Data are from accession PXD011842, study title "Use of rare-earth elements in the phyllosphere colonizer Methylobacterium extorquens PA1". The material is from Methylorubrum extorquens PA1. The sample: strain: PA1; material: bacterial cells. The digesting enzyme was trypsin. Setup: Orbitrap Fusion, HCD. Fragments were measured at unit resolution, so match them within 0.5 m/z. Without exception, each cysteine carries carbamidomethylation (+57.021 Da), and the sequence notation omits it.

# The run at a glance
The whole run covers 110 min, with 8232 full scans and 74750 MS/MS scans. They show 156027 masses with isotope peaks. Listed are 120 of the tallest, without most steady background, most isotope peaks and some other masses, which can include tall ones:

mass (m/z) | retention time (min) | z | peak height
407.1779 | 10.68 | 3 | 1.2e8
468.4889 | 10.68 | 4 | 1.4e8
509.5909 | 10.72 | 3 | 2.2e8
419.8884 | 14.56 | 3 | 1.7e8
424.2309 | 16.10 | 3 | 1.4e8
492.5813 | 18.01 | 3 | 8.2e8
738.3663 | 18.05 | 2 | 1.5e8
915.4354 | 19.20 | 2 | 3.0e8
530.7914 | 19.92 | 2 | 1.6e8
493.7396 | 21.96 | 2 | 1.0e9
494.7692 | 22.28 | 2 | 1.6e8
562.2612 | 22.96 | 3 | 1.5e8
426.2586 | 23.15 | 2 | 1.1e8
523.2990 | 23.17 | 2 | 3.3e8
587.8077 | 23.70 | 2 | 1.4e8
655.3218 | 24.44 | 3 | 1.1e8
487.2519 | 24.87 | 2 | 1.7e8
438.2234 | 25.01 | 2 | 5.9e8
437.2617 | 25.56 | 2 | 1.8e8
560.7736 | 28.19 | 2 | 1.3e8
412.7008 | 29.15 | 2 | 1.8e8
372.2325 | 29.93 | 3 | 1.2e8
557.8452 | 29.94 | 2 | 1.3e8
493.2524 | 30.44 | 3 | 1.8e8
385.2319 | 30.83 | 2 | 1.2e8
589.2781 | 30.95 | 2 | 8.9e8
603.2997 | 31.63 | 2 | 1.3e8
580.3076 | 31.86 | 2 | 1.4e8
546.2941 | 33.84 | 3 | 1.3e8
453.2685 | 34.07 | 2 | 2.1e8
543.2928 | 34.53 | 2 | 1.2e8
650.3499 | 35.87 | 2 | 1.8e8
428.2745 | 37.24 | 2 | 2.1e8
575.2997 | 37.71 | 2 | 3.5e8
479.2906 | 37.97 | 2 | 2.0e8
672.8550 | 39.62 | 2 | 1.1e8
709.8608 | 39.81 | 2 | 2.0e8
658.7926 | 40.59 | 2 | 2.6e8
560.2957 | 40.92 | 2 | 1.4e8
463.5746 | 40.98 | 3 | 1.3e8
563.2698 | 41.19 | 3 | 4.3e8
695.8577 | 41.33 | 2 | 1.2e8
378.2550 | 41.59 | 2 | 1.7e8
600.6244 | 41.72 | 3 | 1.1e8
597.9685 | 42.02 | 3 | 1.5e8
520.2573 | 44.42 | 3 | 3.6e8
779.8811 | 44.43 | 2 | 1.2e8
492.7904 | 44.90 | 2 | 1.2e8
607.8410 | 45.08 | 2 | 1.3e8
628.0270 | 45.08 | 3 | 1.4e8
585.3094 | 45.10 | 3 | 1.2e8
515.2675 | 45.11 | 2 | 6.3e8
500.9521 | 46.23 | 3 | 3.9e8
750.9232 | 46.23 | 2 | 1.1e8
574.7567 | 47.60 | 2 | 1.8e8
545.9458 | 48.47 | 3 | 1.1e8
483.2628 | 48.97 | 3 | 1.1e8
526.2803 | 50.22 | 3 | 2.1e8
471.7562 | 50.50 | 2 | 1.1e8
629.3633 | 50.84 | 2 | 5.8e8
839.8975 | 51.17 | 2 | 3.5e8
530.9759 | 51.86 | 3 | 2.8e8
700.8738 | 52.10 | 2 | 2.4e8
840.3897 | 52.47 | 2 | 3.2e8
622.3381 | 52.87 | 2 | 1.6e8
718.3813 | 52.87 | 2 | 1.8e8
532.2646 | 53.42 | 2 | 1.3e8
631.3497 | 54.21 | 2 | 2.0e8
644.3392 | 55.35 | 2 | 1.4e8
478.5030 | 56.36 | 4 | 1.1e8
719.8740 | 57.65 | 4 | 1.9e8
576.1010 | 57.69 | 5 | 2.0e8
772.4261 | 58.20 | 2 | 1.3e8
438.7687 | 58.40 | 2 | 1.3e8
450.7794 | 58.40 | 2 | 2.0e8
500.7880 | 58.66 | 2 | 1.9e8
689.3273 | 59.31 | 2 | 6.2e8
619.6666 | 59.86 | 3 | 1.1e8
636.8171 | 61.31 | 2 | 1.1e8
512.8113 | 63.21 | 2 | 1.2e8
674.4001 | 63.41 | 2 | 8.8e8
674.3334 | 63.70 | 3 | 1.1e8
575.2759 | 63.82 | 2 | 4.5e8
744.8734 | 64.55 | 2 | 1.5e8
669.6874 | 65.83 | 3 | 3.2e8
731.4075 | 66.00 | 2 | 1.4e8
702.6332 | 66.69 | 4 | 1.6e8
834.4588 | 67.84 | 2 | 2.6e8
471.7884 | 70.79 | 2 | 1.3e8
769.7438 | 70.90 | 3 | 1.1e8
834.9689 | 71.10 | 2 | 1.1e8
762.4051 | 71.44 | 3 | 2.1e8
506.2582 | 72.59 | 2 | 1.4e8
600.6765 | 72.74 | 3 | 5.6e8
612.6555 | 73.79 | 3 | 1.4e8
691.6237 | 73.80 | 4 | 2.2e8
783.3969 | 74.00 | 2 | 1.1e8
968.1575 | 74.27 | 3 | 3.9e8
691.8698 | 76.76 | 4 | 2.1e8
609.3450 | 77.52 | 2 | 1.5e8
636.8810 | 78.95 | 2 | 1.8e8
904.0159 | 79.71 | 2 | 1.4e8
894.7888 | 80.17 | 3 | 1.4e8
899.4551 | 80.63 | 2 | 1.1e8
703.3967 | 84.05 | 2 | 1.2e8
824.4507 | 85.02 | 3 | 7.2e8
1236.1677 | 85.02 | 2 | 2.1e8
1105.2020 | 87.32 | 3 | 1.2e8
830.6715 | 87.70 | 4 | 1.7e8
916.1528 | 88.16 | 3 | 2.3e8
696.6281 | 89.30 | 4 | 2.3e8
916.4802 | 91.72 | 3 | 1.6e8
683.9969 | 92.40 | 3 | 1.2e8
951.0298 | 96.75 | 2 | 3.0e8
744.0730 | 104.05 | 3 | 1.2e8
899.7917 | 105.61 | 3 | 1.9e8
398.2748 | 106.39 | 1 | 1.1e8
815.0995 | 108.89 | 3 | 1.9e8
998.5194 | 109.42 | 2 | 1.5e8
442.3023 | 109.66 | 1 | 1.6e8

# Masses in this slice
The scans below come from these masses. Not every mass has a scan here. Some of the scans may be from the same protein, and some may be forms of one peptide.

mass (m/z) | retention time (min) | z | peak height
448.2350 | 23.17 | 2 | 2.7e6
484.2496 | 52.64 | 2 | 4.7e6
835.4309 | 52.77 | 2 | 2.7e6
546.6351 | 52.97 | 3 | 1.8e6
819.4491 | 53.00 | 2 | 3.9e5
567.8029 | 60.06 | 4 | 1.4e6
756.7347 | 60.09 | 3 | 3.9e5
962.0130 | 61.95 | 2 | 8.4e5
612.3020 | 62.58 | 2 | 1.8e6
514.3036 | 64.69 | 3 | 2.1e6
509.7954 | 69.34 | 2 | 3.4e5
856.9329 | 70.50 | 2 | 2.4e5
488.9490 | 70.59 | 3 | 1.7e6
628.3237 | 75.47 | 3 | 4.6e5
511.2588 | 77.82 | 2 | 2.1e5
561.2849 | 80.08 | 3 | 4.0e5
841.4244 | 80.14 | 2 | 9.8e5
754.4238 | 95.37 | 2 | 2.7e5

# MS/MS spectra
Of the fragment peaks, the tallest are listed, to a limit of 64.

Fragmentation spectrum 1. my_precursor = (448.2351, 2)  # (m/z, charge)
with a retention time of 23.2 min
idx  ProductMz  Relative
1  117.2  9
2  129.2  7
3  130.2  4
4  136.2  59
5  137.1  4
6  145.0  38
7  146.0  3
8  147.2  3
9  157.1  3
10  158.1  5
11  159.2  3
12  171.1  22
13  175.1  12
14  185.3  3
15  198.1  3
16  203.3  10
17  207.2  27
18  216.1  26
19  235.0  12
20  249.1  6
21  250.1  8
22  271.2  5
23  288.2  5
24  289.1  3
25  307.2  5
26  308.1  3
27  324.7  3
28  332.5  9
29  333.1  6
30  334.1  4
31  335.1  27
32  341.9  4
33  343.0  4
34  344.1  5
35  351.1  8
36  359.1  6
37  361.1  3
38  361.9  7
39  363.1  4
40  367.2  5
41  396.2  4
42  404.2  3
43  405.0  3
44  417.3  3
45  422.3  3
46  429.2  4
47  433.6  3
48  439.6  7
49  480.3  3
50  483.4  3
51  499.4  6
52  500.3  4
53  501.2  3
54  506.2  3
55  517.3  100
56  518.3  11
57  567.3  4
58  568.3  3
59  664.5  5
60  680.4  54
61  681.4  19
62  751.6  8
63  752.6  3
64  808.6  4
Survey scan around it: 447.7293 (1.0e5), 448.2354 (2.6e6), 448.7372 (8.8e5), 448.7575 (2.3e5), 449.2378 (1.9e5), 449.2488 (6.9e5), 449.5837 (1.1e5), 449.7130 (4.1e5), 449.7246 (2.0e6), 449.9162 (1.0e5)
Best hit: SGAYASALR (confidence 0.99)
Annotation: y1 (175.1) | y2 (288.2) | y5 (517.3) | y6 (680.4) | b2 (145.0) | b3 (216.1) | y1-H2O (157.1) | y1-NH3 (158.1) | y2-NH3 (271.2) | y5-H2O (499.4) | b3-H2O (198.1) | b4-H2O (361.1) | a2 (117.2) | a4 (351.1) | Y immonium (136.2) | y5 isotope (518.3) | y6 isotope (681.4)

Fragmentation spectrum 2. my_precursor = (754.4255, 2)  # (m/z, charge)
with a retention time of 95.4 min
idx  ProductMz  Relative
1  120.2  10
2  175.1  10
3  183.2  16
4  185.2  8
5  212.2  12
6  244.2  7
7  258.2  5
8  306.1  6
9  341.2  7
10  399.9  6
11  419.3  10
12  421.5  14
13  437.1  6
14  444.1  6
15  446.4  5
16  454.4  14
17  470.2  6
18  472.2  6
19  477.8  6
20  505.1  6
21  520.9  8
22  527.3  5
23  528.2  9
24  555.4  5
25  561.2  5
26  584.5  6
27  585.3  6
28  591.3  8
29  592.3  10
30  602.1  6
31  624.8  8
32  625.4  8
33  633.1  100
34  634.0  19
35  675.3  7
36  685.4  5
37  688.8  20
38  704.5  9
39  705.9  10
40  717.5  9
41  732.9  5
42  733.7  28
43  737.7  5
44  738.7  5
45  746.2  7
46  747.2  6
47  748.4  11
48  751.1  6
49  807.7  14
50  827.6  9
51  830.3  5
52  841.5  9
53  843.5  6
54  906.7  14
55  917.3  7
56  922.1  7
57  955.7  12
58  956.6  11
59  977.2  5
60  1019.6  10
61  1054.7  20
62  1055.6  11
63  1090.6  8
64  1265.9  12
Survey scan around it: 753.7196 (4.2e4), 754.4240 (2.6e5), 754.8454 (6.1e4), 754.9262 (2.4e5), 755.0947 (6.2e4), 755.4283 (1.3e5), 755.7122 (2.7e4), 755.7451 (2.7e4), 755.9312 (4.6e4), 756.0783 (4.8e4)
Best hit: (+43.01)-AEPIVNHLFGLVR (confidence 0.80)
Annotation: y1 (175.1) | y5 (591.3) | y6 (704.5) | y7 (841.5) | y7 2+ (421.5) | y8 (955.7) | y9 (1054.7) | y9 2+ (528.2) | y10 2+ (584.5) | y11 2+ (633.1) | b2 (244.2) | b3 (341.2) | b4 (454.4) | F immonium (120.2) | y9 isotope (1055.6)

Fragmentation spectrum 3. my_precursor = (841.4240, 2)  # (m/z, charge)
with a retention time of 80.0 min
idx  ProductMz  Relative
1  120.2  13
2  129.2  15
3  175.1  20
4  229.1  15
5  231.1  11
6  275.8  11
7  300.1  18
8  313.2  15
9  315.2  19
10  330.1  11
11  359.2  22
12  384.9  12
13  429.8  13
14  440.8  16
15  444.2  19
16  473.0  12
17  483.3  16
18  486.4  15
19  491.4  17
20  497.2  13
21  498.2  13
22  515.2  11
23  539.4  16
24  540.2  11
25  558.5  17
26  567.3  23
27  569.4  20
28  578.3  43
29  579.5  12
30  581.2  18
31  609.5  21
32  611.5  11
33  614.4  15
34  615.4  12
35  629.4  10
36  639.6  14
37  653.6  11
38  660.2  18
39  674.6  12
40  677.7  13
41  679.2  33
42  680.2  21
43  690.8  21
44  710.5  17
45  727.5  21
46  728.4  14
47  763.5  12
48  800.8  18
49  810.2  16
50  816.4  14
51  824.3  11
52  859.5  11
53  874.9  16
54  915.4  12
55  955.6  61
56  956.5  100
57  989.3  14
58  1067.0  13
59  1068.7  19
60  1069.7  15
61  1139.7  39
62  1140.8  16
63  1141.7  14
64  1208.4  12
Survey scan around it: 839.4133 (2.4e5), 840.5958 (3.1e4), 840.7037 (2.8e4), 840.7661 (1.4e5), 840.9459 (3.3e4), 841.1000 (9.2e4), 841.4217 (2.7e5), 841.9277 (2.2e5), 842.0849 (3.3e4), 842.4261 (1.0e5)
Best hit: GADDLAAILYTSGTTGR (confidence 0.99)
Annotation: y1 (175.1) | y5 (491.4) | y6 (578.3) | y7 (679.2) | y9 (955.6) | y10 (1068.7) | y11 (1139.7) | b2 (129.2) | b4 (359.2) | b7 (614.4) | b8 (727.5) | y3-H2O (315.2) | y6 isotope (579.5) | y10 isotope (1069.7) | y11 isotope (1140.8)

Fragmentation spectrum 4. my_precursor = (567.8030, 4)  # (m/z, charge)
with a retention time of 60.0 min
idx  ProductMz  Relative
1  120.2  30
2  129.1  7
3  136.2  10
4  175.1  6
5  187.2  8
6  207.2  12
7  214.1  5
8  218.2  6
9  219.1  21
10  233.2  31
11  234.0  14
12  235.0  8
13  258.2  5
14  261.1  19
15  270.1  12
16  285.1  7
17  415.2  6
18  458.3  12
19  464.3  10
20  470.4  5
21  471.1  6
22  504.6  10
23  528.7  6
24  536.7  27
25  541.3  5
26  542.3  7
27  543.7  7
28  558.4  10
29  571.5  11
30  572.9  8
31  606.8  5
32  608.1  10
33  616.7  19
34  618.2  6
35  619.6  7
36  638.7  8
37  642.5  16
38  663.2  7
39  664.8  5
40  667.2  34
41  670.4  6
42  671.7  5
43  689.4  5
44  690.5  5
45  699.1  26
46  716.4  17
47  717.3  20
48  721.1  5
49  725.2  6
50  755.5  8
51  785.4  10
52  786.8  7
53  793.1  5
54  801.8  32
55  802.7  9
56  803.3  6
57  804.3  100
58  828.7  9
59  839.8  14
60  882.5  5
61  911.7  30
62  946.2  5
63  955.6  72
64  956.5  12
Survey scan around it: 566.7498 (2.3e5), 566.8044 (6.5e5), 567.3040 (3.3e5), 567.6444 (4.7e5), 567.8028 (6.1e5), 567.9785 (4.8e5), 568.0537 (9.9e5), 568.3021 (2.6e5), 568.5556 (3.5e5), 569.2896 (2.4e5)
Best hit: LFVSGSAPLLAETHREWAQR (confidence 0.99)
Annotation: y1 (175.1) | y5 (689.4) | y9 2+ (606.8) | y10 2+ (642.5) | y11 2+ (699.1) | y12 2+ (755.5) | y13 2+ (804.3) | y13 3+ (536.7) | y14 2+ (839.8) | y16 2+ (911.7) | y16 3+ (608.1) | b2 (261.1) | y2-H2O (285.1) | a2 (233.2) | F immonium (120.2)

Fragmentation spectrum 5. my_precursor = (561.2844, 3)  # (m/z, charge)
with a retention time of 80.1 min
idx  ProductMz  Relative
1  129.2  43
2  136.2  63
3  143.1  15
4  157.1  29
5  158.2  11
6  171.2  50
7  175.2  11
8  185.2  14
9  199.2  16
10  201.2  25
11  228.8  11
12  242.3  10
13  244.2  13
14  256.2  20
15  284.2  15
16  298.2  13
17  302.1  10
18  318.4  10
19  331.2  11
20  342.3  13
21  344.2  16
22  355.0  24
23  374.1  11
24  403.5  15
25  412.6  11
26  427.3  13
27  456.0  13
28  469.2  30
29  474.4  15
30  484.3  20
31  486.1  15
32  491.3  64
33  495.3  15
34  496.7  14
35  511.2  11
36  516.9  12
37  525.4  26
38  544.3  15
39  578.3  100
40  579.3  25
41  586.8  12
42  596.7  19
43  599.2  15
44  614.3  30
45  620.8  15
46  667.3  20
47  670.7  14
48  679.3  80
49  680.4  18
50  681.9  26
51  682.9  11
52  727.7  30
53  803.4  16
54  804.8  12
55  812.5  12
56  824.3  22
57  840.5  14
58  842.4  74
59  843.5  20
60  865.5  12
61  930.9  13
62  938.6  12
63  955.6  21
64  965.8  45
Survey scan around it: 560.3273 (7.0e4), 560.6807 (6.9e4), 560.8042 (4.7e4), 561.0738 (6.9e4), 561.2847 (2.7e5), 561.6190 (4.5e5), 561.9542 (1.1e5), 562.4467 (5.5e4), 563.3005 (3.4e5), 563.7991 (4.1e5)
The same neutral mass as scan 3, at another charge and at about the same time. Shared peaks include scan 3's b2, b7, y1, y5, y6, y7 and y9.
Best hit: GADDLAAILYTSGTTGR (confidence 0.99)
Annotation: y1 (175.2) | y5 (491.3) | y6 (578.3) | y7 (679.3) | y8 (842.4) | y9 (955.6) | b2 (129.2) | b7 (614.3) | b9 (840.5) | y1-H2O (157.1) | Y immonium (136.2) | y6 isotope (579.3) | y7 isotope (680.4) | y8 isotope (843.5)

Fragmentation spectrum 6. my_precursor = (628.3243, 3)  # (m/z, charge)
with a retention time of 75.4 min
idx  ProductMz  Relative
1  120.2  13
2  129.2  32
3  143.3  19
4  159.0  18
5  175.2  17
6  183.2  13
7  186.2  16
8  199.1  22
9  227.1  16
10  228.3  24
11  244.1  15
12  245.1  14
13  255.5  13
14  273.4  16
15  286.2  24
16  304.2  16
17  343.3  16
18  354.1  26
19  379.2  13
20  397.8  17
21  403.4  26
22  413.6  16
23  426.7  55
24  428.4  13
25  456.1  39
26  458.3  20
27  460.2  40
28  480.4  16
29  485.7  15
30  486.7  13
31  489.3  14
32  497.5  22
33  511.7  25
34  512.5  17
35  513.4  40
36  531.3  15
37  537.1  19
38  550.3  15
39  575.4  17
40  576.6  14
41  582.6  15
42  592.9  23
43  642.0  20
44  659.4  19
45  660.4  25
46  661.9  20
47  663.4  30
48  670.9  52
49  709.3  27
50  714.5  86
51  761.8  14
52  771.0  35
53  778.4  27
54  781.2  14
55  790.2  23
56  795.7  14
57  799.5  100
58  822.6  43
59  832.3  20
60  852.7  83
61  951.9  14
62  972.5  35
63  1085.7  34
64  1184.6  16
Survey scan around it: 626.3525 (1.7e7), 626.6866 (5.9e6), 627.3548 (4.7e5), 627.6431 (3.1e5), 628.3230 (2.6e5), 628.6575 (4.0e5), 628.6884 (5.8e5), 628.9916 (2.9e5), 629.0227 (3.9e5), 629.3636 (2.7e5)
Best hit: DGLGLSGVVIGHDFHFGR (confidence 0.99)
Annotation: y1 (175.2) | y3 (379.2) | y5 (663.4) | y6 (778.4) | y7 2+ (458.3) | y8 (972.5) | y9 (1085.7) | y10 (1184.6) | y10 2+ (592.9) | y12 2+ (670.9) | y13 2+ (714.5) | y14 2+ (771.0) | y15 2+ (799.5) | b3 (286.2) | b4 (343.3) | b10 2+ or b5 (456.1) | F immonium (120.2)

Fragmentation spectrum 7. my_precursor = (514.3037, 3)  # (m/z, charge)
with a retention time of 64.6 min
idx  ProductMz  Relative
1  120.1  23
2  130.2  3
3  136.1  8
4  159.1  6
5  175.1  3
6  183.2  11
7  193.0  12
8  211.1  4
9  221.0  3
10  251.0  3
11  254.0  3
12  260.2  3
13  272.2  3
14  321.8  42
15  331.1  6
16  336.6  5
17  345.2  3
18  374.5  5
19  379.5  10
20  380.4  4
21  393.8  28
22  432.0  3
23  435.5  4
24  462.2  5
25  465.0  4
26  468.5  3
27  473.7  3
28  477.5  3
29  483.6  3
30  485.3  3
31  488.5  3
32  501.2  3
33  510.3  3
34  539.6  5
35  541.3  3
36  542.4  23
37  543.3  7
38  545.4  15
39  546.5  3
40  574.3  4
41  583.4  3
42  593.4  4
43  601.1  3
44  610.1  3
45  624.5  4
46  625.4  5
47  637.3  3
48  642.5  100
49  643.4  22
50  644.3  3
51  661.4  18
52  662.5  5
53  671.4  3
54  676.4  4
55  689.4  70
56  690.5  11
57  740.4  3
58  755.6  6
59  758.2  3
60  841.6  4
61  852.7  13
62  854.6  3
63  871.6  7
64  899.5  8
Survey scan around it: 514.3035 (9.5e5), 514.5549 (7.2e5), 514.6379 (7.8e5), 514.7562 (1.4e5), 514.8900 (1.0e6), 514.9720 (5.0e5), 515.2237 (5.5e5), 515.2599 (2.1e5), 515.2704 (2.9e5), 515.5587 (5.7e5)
Best hit: RAGTVGFPLPGVTLR (confidence 0.99)
Annotation: y1 (175.1) | y4 (488.5) | y5 (545.4) | y6 (642.5) | y6 2+ (321.8) | y7 (755.6) | y8 (852.7) | b5 (485.3) | b6 (542.4) | b7 (689.4) | b8 2+ (393.8) | b9 (899.5) | y6-H2O (624.5) | b2-NH3 (211.1) | b7-H2O (671.4) | F immonium (120.1) | b6 isotope (543.3) | y5 isotope (546.5) | y6 isotope (643.4) | b7 isotope (690.5)

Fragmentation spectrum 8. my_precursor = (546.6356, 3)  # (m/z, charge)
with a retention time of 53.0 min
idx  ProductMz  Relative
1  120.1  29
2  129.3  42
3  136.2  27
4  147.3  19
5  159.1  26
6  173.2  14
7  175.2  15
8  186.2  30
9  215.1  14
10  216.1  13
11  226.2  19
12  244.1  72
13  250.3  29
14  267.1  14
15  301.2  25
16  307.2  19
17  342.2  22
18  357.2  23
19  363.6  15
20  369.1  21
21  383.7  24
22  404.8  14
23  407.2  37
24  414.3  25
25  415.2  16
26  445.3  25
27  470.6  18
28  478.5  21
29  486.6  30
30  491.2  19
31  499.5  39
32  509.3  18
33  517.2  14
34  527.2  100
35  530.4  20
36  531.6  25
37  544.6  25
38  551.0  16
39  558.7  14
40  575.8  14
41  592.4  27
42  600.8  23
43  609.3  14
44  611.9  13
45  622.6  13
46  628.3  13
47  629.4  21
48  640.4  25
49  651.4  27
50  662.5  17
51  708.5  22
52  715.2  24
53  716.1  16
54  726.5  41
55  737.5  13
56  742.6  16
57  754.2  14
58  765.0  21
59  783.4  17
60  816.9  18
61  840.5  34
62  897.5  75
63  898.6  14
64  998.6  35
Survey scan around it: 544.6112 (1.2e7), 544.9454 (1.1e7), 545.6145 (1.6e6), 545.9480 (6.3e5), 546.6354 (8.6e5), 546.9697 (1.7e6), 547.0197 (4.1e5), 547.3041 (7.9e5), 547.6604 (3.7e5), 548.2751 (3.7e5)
Best hit: GKDLIITGGYNVYPK (confidence 0.99)
Annotation: y1 (147.3) | y2 (244.1) | y3 (407.2) | y6 (783.4) | y7 (840.5) | y8 (897.5) | y9 (998.6) | y9 2+ (499.5) | b2 (186.2) | b3 (301.2) | b4 (414.3) | b5 (527.2) | b6 (640.4) | y2-H2O (226.2) | b5-H2O (509.3) | b14-H2O 2+ (737.5) | Y immonium (136.2) | y8 isotope (898.6)

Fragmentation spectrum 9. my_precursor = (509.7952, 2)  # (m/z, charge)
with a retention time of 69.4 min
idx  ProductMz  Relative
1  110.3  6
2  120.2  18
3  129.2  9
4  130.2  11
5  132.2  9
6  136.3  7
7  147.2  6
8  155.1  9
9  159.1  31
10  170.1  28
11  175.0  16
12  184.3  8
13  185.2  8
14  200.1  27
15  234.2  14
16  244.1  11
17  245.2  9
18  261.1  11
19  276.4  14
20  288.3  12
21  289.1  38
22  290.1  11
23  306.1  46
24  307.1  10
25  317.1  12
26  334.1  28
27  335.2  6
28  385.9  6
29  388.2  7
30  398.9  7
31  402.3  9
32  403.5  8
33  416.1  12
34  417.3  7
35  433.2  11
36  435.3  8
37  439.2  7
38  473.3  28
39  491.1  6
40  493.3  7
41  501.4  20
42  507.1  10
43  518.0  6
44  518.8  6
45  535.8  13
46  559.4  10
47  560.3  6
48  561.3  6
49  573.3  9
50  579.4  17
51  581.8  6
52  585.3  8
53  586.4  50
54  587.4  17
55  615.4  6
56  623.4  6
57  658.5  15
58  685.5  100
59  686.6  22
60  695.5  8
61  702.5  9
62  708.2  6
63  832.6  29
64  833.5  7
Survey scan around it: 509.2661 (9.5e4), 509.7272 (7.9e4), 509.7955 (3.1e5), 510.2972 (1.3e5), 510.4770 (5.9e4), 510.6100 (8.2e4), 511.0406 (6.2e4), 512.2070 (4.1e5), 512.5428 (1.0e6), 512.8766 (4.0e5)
Best hit: WFVLAQVR (confidence 0.99)
Annotation: y1 (175.0) | y3 (402.3) | y4 (473.3) | y5 (586.4) | y6 (685.5) | y7 (832.6) | b2 (334.1) | b3 (433.2) | a2 (306.1) | F immonium (120.2) | y5 isotope (587.4) | y6 isotope (686.6) | y7 isotope (833.5)

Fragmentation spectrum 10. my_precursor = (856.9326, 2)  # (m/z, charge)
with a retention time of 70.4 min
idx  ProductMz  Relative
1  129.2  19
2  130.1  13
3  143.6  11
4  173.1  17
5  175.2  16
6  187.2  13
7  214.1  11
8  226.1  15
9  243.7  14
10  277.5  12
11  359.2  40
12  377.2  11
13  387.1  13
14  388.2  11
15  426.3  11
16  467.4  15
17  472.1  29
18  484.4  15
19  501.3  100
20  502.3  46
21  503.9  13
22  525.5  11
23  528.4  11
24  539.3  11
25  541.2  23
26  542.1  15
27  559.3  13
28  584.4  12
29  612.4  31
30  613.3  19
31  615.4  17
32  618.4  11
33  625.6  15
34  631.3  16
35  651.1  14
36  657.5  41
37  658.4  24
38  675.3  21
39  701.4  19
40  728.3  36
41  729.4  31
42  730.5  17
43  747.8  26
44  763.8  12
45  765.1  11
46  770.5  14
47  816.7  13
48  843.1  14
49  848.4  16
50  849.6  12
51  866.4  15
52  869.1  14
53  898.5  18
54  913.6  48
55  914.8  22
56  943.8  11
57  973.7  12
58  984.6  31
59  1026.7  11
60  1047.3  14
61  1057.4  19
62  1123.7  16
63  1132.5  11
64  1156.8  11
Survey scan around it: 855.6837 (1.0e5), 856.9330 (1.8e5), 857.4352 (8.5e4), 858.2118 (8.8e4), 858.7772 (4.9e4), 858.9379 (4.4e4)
Best hit: (+43.01)-EADLSAVAGQAGVPQTR (confidence 0.90)
Annotation: y1 (175.2) | y4 (501.3) | y6 (657.5) | y9 (913.6) | y10 (984.6) | b1 (173.1) | b3 (359.2) | b5 (559.3) | b5-H2O (541.2) | a7 (701.4) | b6-H2O or y13-H2O 2+ (612.4) | y4 isotope (502.3) | y9 isotope (914.8)

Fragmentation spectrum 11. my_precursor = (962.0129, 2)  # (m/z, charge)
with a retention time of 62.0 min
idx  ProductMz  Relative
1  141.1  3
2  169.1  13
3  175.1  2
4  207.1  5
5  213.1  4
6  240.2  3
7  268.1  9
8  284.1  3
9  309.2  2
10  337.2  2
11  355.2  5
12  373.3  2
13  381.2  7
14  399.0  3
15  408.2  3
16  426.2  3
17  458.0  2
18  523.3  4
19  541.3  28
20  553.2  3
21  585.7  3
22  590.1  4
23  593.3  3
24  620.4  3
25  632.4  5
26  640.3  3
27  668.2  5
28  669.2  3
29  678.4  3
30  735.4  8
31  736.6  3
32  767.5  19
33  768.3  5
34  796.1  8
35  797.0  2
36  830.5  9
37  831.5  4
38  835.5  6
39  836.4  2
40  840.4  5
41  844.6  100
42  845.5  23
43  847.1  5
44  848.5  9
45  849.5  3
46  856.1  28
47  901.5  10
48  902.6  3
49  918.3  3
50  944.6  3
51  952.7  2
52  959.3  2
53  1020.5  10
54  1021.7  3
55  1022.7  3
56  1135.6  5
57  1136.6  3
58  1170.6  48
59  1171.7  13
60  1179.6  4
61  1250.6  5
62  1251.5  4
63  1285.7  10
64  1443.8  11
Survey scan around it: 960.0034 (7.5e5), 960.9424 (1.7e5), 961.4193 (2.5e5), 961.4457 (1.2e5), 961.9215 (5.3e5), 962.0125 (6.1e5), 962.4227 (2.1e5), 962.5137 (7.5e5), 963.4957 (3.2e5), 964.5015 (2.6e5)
Best hit: IVPAVSADPGDAPISSSAIR (confidence 0.99)
Annotation: y1 (175.1) | y8 (830.5) | y9 (901.5) | y12 (1170.6) | y13 (1285.7) | y15 (1443.8) | y18 2+ (856.1) | b2 (213.1) | b4 (381.2) | b8-H2O (735.4) | y8 isotope (831.5) | y9 isotope (902.6) | y12 isotope (1171.7)

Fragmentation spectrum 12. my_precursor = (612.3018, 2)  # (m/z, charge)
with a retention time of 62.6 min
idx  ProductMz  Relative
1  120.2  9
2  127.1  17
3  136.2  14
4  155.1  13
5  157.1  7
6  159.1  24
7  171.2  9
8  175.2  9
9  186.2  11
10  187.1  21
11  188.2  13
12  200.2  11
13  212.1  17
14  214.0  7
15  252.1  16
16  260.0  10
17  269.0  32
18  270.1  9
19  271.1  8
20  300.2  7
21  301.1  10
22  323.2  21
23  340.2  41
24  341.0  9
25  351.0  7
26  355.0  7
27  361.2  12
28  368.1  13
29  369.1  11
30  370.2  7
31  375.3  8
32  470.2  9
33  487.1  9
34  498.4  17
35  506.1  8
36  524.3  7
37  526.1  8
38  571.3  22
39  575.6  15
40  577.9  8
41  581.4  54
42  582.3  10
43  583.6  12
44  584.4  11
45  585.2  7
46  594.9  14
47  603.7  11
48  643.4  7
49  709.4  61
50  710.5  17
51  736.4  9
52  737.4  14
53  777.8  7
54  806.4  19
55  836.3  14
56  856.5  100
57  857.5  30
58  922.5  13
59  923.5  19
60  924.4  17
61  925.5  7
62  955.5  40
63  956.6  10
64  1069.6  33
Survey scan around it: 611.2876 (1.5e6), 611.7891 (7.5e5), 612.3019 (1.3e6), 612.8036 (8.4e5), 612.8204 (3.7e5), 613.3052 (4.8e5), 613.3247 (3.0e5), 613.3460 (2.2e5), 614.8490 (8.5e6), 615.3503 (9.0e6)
Best hit: GPNVFQGYWR (confidence 0.99)
Annotation: y1 (175.2) | y2 (361.2) | y3 (524.3) | y4 (581.4) | y5 (709.4) | y6 (856.5) | y7 (955.5) | y8 (1069.6) | b2 (155.1) | b3 (269.0) | b4 (368.1) | b6 (643.4) | y1-H2O (157.1) | b3-NH3 (252.1) | a2 (127.1) | a4 (340.2) | F immonium (120.2) | Y immonium (136.2) | W immonium (159.1) | y4 isotope (582.3) | y5 isotope (710.5) | y6 isotope (857.5) | y7 isotope (956.6)

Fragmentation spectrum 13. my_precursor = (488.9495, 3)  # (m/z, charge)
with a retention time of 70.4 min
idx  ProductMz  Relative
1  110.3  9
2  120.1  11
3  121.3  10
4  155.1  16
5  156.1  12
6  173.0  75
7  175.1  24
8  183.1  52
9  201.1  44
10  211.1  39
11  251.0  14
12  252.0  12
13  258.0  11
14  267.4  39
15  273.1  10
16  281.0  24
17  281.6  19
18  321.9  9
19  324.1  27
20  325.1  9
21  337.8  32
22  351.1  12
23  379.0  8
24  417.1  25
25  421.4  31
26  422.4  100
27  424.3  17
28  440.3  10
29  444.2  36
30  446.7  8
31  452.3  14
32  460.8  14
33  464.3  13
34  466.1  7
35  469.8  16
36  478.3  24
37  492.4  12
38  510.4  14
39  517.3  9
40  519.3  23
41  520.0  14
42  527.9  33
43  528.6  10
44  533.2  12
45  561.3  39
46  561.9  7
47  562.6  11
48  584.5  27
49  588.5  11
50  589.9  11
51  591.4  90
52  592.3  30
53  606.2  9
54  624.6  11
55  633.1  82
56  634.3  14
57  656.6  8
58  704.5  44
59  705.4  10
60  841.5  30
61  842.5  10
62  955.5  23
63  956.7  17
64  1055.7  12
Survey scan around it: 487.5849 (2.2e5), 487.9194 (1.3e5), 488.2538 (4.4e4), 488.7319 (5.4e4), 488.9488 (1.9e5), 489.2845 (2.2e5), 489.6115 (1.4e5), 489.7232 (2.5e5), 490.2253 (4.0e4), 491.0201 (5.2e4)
Best hit: AEPIVNHLFGLVR (confidence 0.99)
Annotation: y1 (175.1) | y4 (444.2) | y5 (591.4) | y6 (704.5) | y7 (841.5) | y7 2+ (421.4) | y8 (955.5) | y8 2+ (478.3) | y9 2+ (527.9) | y10 2+ (584.5) | y11 2+ (633.1) | y11 3+ (422.4) | b2 (201.1) | b5 (510.4) | b2-H2O (183.1) | a2 (173.0) | F immonium (120.1) | y5 isotope (592.3) | y6 isotope (705.4) | y7 isotope (842.5) | y8 isotope (956.7)

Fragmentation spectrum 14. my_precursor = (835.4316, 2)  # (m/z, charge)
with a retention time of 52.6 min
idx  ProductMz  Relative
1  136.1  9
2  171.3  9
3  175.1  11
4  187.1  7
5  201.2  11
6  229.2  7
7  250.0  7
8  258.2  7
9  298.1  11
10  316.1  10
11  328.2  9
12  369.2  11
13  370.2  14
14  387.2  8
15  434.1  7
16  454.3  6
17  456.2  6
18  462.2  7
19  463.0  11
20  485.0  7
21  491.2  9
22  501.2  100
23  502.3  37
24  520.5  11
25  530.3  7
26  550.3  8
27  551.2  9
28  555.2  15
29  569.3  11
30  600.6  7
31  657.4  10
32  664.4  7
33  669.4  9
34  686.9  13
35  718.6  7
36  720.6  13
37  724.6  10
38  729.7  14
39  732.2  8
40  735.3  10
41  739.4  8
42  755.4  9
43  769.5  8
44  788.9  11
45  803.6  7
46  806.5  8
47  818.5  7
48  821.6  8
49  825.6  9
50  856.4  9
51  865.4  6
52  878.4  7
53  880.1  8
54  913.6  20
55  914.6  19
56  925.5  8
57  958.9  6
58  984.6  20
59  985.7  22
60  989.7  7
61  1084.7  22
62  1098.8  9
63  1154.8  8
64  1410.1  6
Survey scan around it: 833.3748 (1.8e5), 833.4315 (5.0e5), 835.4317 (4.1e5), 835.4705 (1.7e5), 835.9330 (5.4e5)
Relative to scan 10, this peptide measures about 43.00 Da lighter. The peaks in common include that scan's y1, y4, y6, y9 and y10. Shifted by that mass: that scan's b3 to 316.1.
Best hit: EADLSAVAGQAGVPQTR (confidence 0.99)
Annotation: y1 (175.1) | y4 (501.2) | y5 (600.6) | y6 (657.4) | y8 (856.4) | y9 (913.6) | y10 (984.6) | y12 (1154.8) | y15 2+ (735.3) | b2 (201.2) | b3 (316.1) | y2-H2O (258.2) | y3-NH3 (387.2) | b3-H2O (298.1) | b6-H2O (569.3) | b8-H2O (739.4) | b10-NH3 (925.5) | y4 isotope (502.3)

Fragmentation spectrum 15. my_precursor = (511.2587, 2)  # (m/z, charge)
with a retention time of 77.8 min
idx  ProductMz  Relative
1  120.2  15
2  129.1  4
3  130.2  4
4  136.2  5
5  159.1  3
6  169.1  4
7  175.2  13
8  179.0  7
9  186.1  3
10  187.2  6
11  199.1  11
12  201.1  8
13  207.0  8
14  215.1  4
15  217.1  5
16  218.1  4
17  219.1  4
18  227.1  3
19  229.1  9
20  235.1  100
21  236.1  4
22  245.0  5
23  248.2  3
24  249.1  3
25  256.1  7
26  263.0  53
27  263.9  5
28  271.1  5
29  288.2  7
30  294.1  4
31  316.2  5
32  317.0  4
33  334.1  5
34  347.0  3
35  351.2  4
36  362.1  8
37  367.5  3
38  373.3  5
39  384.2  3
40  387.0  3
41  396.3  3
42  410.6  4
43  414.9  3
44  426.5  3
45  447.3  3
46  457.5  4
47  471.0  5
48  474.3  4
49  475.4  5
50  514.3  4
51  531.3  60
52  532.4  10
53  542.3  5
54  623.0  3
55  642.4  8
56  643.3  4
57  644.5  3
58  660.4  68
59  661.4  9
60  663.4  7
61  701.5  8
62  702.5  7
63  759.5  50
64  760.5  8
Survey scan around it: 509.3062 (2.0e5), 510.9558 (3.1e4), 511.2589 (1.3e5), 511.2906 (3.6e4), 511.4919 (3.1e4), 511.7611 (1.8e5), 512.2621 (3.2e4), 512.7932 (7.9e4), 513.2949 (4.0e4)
Best hit: DFVEGWLR (confidence 0.99)
Annotation: y1 (175.2) | y2 (288.2) | y4 (531.3) | y5 (660.4) | y6 (759.5) | b2 (263.0) | b3 (362.1) | y4-NH3 (514.3) | y5-H2O (642.4) | a2 (235.1) | F immonium (120.2) | W immonium (159.1) | y4 isotope (532.4) | y5 isotope (661.4) | y6 isotope (760.5)

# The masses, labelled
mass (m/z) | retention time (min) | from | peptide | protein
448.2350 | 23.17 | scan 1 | SGAYASALR | Malonyl-CoA synthase (A0AAX3WGX5)
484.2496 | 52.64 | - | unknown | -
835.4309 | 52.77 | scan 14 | EADLSAVAGQAGVPQTR | Malonyl-CoA synthase (A0AAX3WGX5)
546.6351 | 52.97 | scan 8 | GKDLIITGGYNVYPK | Malonyl-CoA synthase (A0AAX3WGX5)
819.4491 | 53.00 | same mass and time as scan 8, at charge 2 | GKDLIITGGYNVYPK | Malonyl-CoA synthase (A0AAX3WGX5)
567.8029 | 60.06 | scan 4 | LFVSGSAPLLAETHREWAQR | Malonyl-CoA synthase (A0AAX3WGX5)
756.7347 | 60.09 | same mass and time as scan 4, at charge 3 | LFVSGSAPLLAETHREWAQR | Malonyl-CoA synthase (A0AAX3WGX5)
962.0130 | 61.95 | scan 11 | IVPAVSADPGDAPISSSAIR | Riboflavin biosynthesis protein (A0AAX3WIU7)
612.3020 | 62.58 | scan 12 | GPNVFQGYWR | Malonyl-CoA synthase (A0AAX3WGX5)
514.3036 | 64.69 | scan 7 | RAGTVGFPLPGVTLR | Malonyl-CoA synthase (A0AAX3WGX5)
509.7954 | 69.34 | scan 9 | WFVLAQVR | Riboflavin biosynthesis protein (A0AAX3WIU7)
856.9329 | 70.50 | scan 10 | (+43.01)-EADLSAVAGQAGVPQTR | Malonyl-CoA synthase (A0AAX3WGX5)
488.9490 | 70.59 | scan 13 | AEPIVNHLFGLVR | Malonyl-CoA synthase (A0AAX3WGX5)
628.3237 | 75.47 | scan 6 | DGLGLSGVVIGHDFHFGR | Riboflavin biosynthesis protein (A0AAX3WIU7)
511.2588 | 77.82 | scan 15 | DFVEGWLR | Riboflavin biosynthesis protein (A0AAX3WIU7)
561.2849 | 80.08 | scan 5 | GADDLAAILYTSGTTGR | Malonyl-CoA synthase (A0AAX3WGX5)
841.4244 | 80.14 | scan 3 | GADDLAAILYTSGTTGR | Malonyl-CoA synthase (A0AAX3WGX5)
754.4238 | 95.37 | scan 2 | (+43.01)-AEPIVNHLFGLVR (uncertain) | Malonyl-CoA synthase (A0AAX3WGX5), if the peptide is right

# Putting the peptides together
- Scans 1, 3, 4, 5, 7, 8, 10, 12, 13 and 14: 8 peptides of Malonyl-CoA synthase (KEC54_04375, A0AAX3WGX5, Methylorubrum extorquens). These scans cover residues 2-14, 44-52, 117-133, 160-176, 279-298, 325-339, 361-370 and 405-419 of its 510 residues. Scan 2 may belong here too.
- Scans 6, 9, 11 and 15: 4 peptides of Riboflavin biosynthesis protein (KEC54_02015, A0AAX3WIU7, Methylorubrum extorquens). These scans cover residues 125-150, 172-191 and 210-217 of its 337 residues.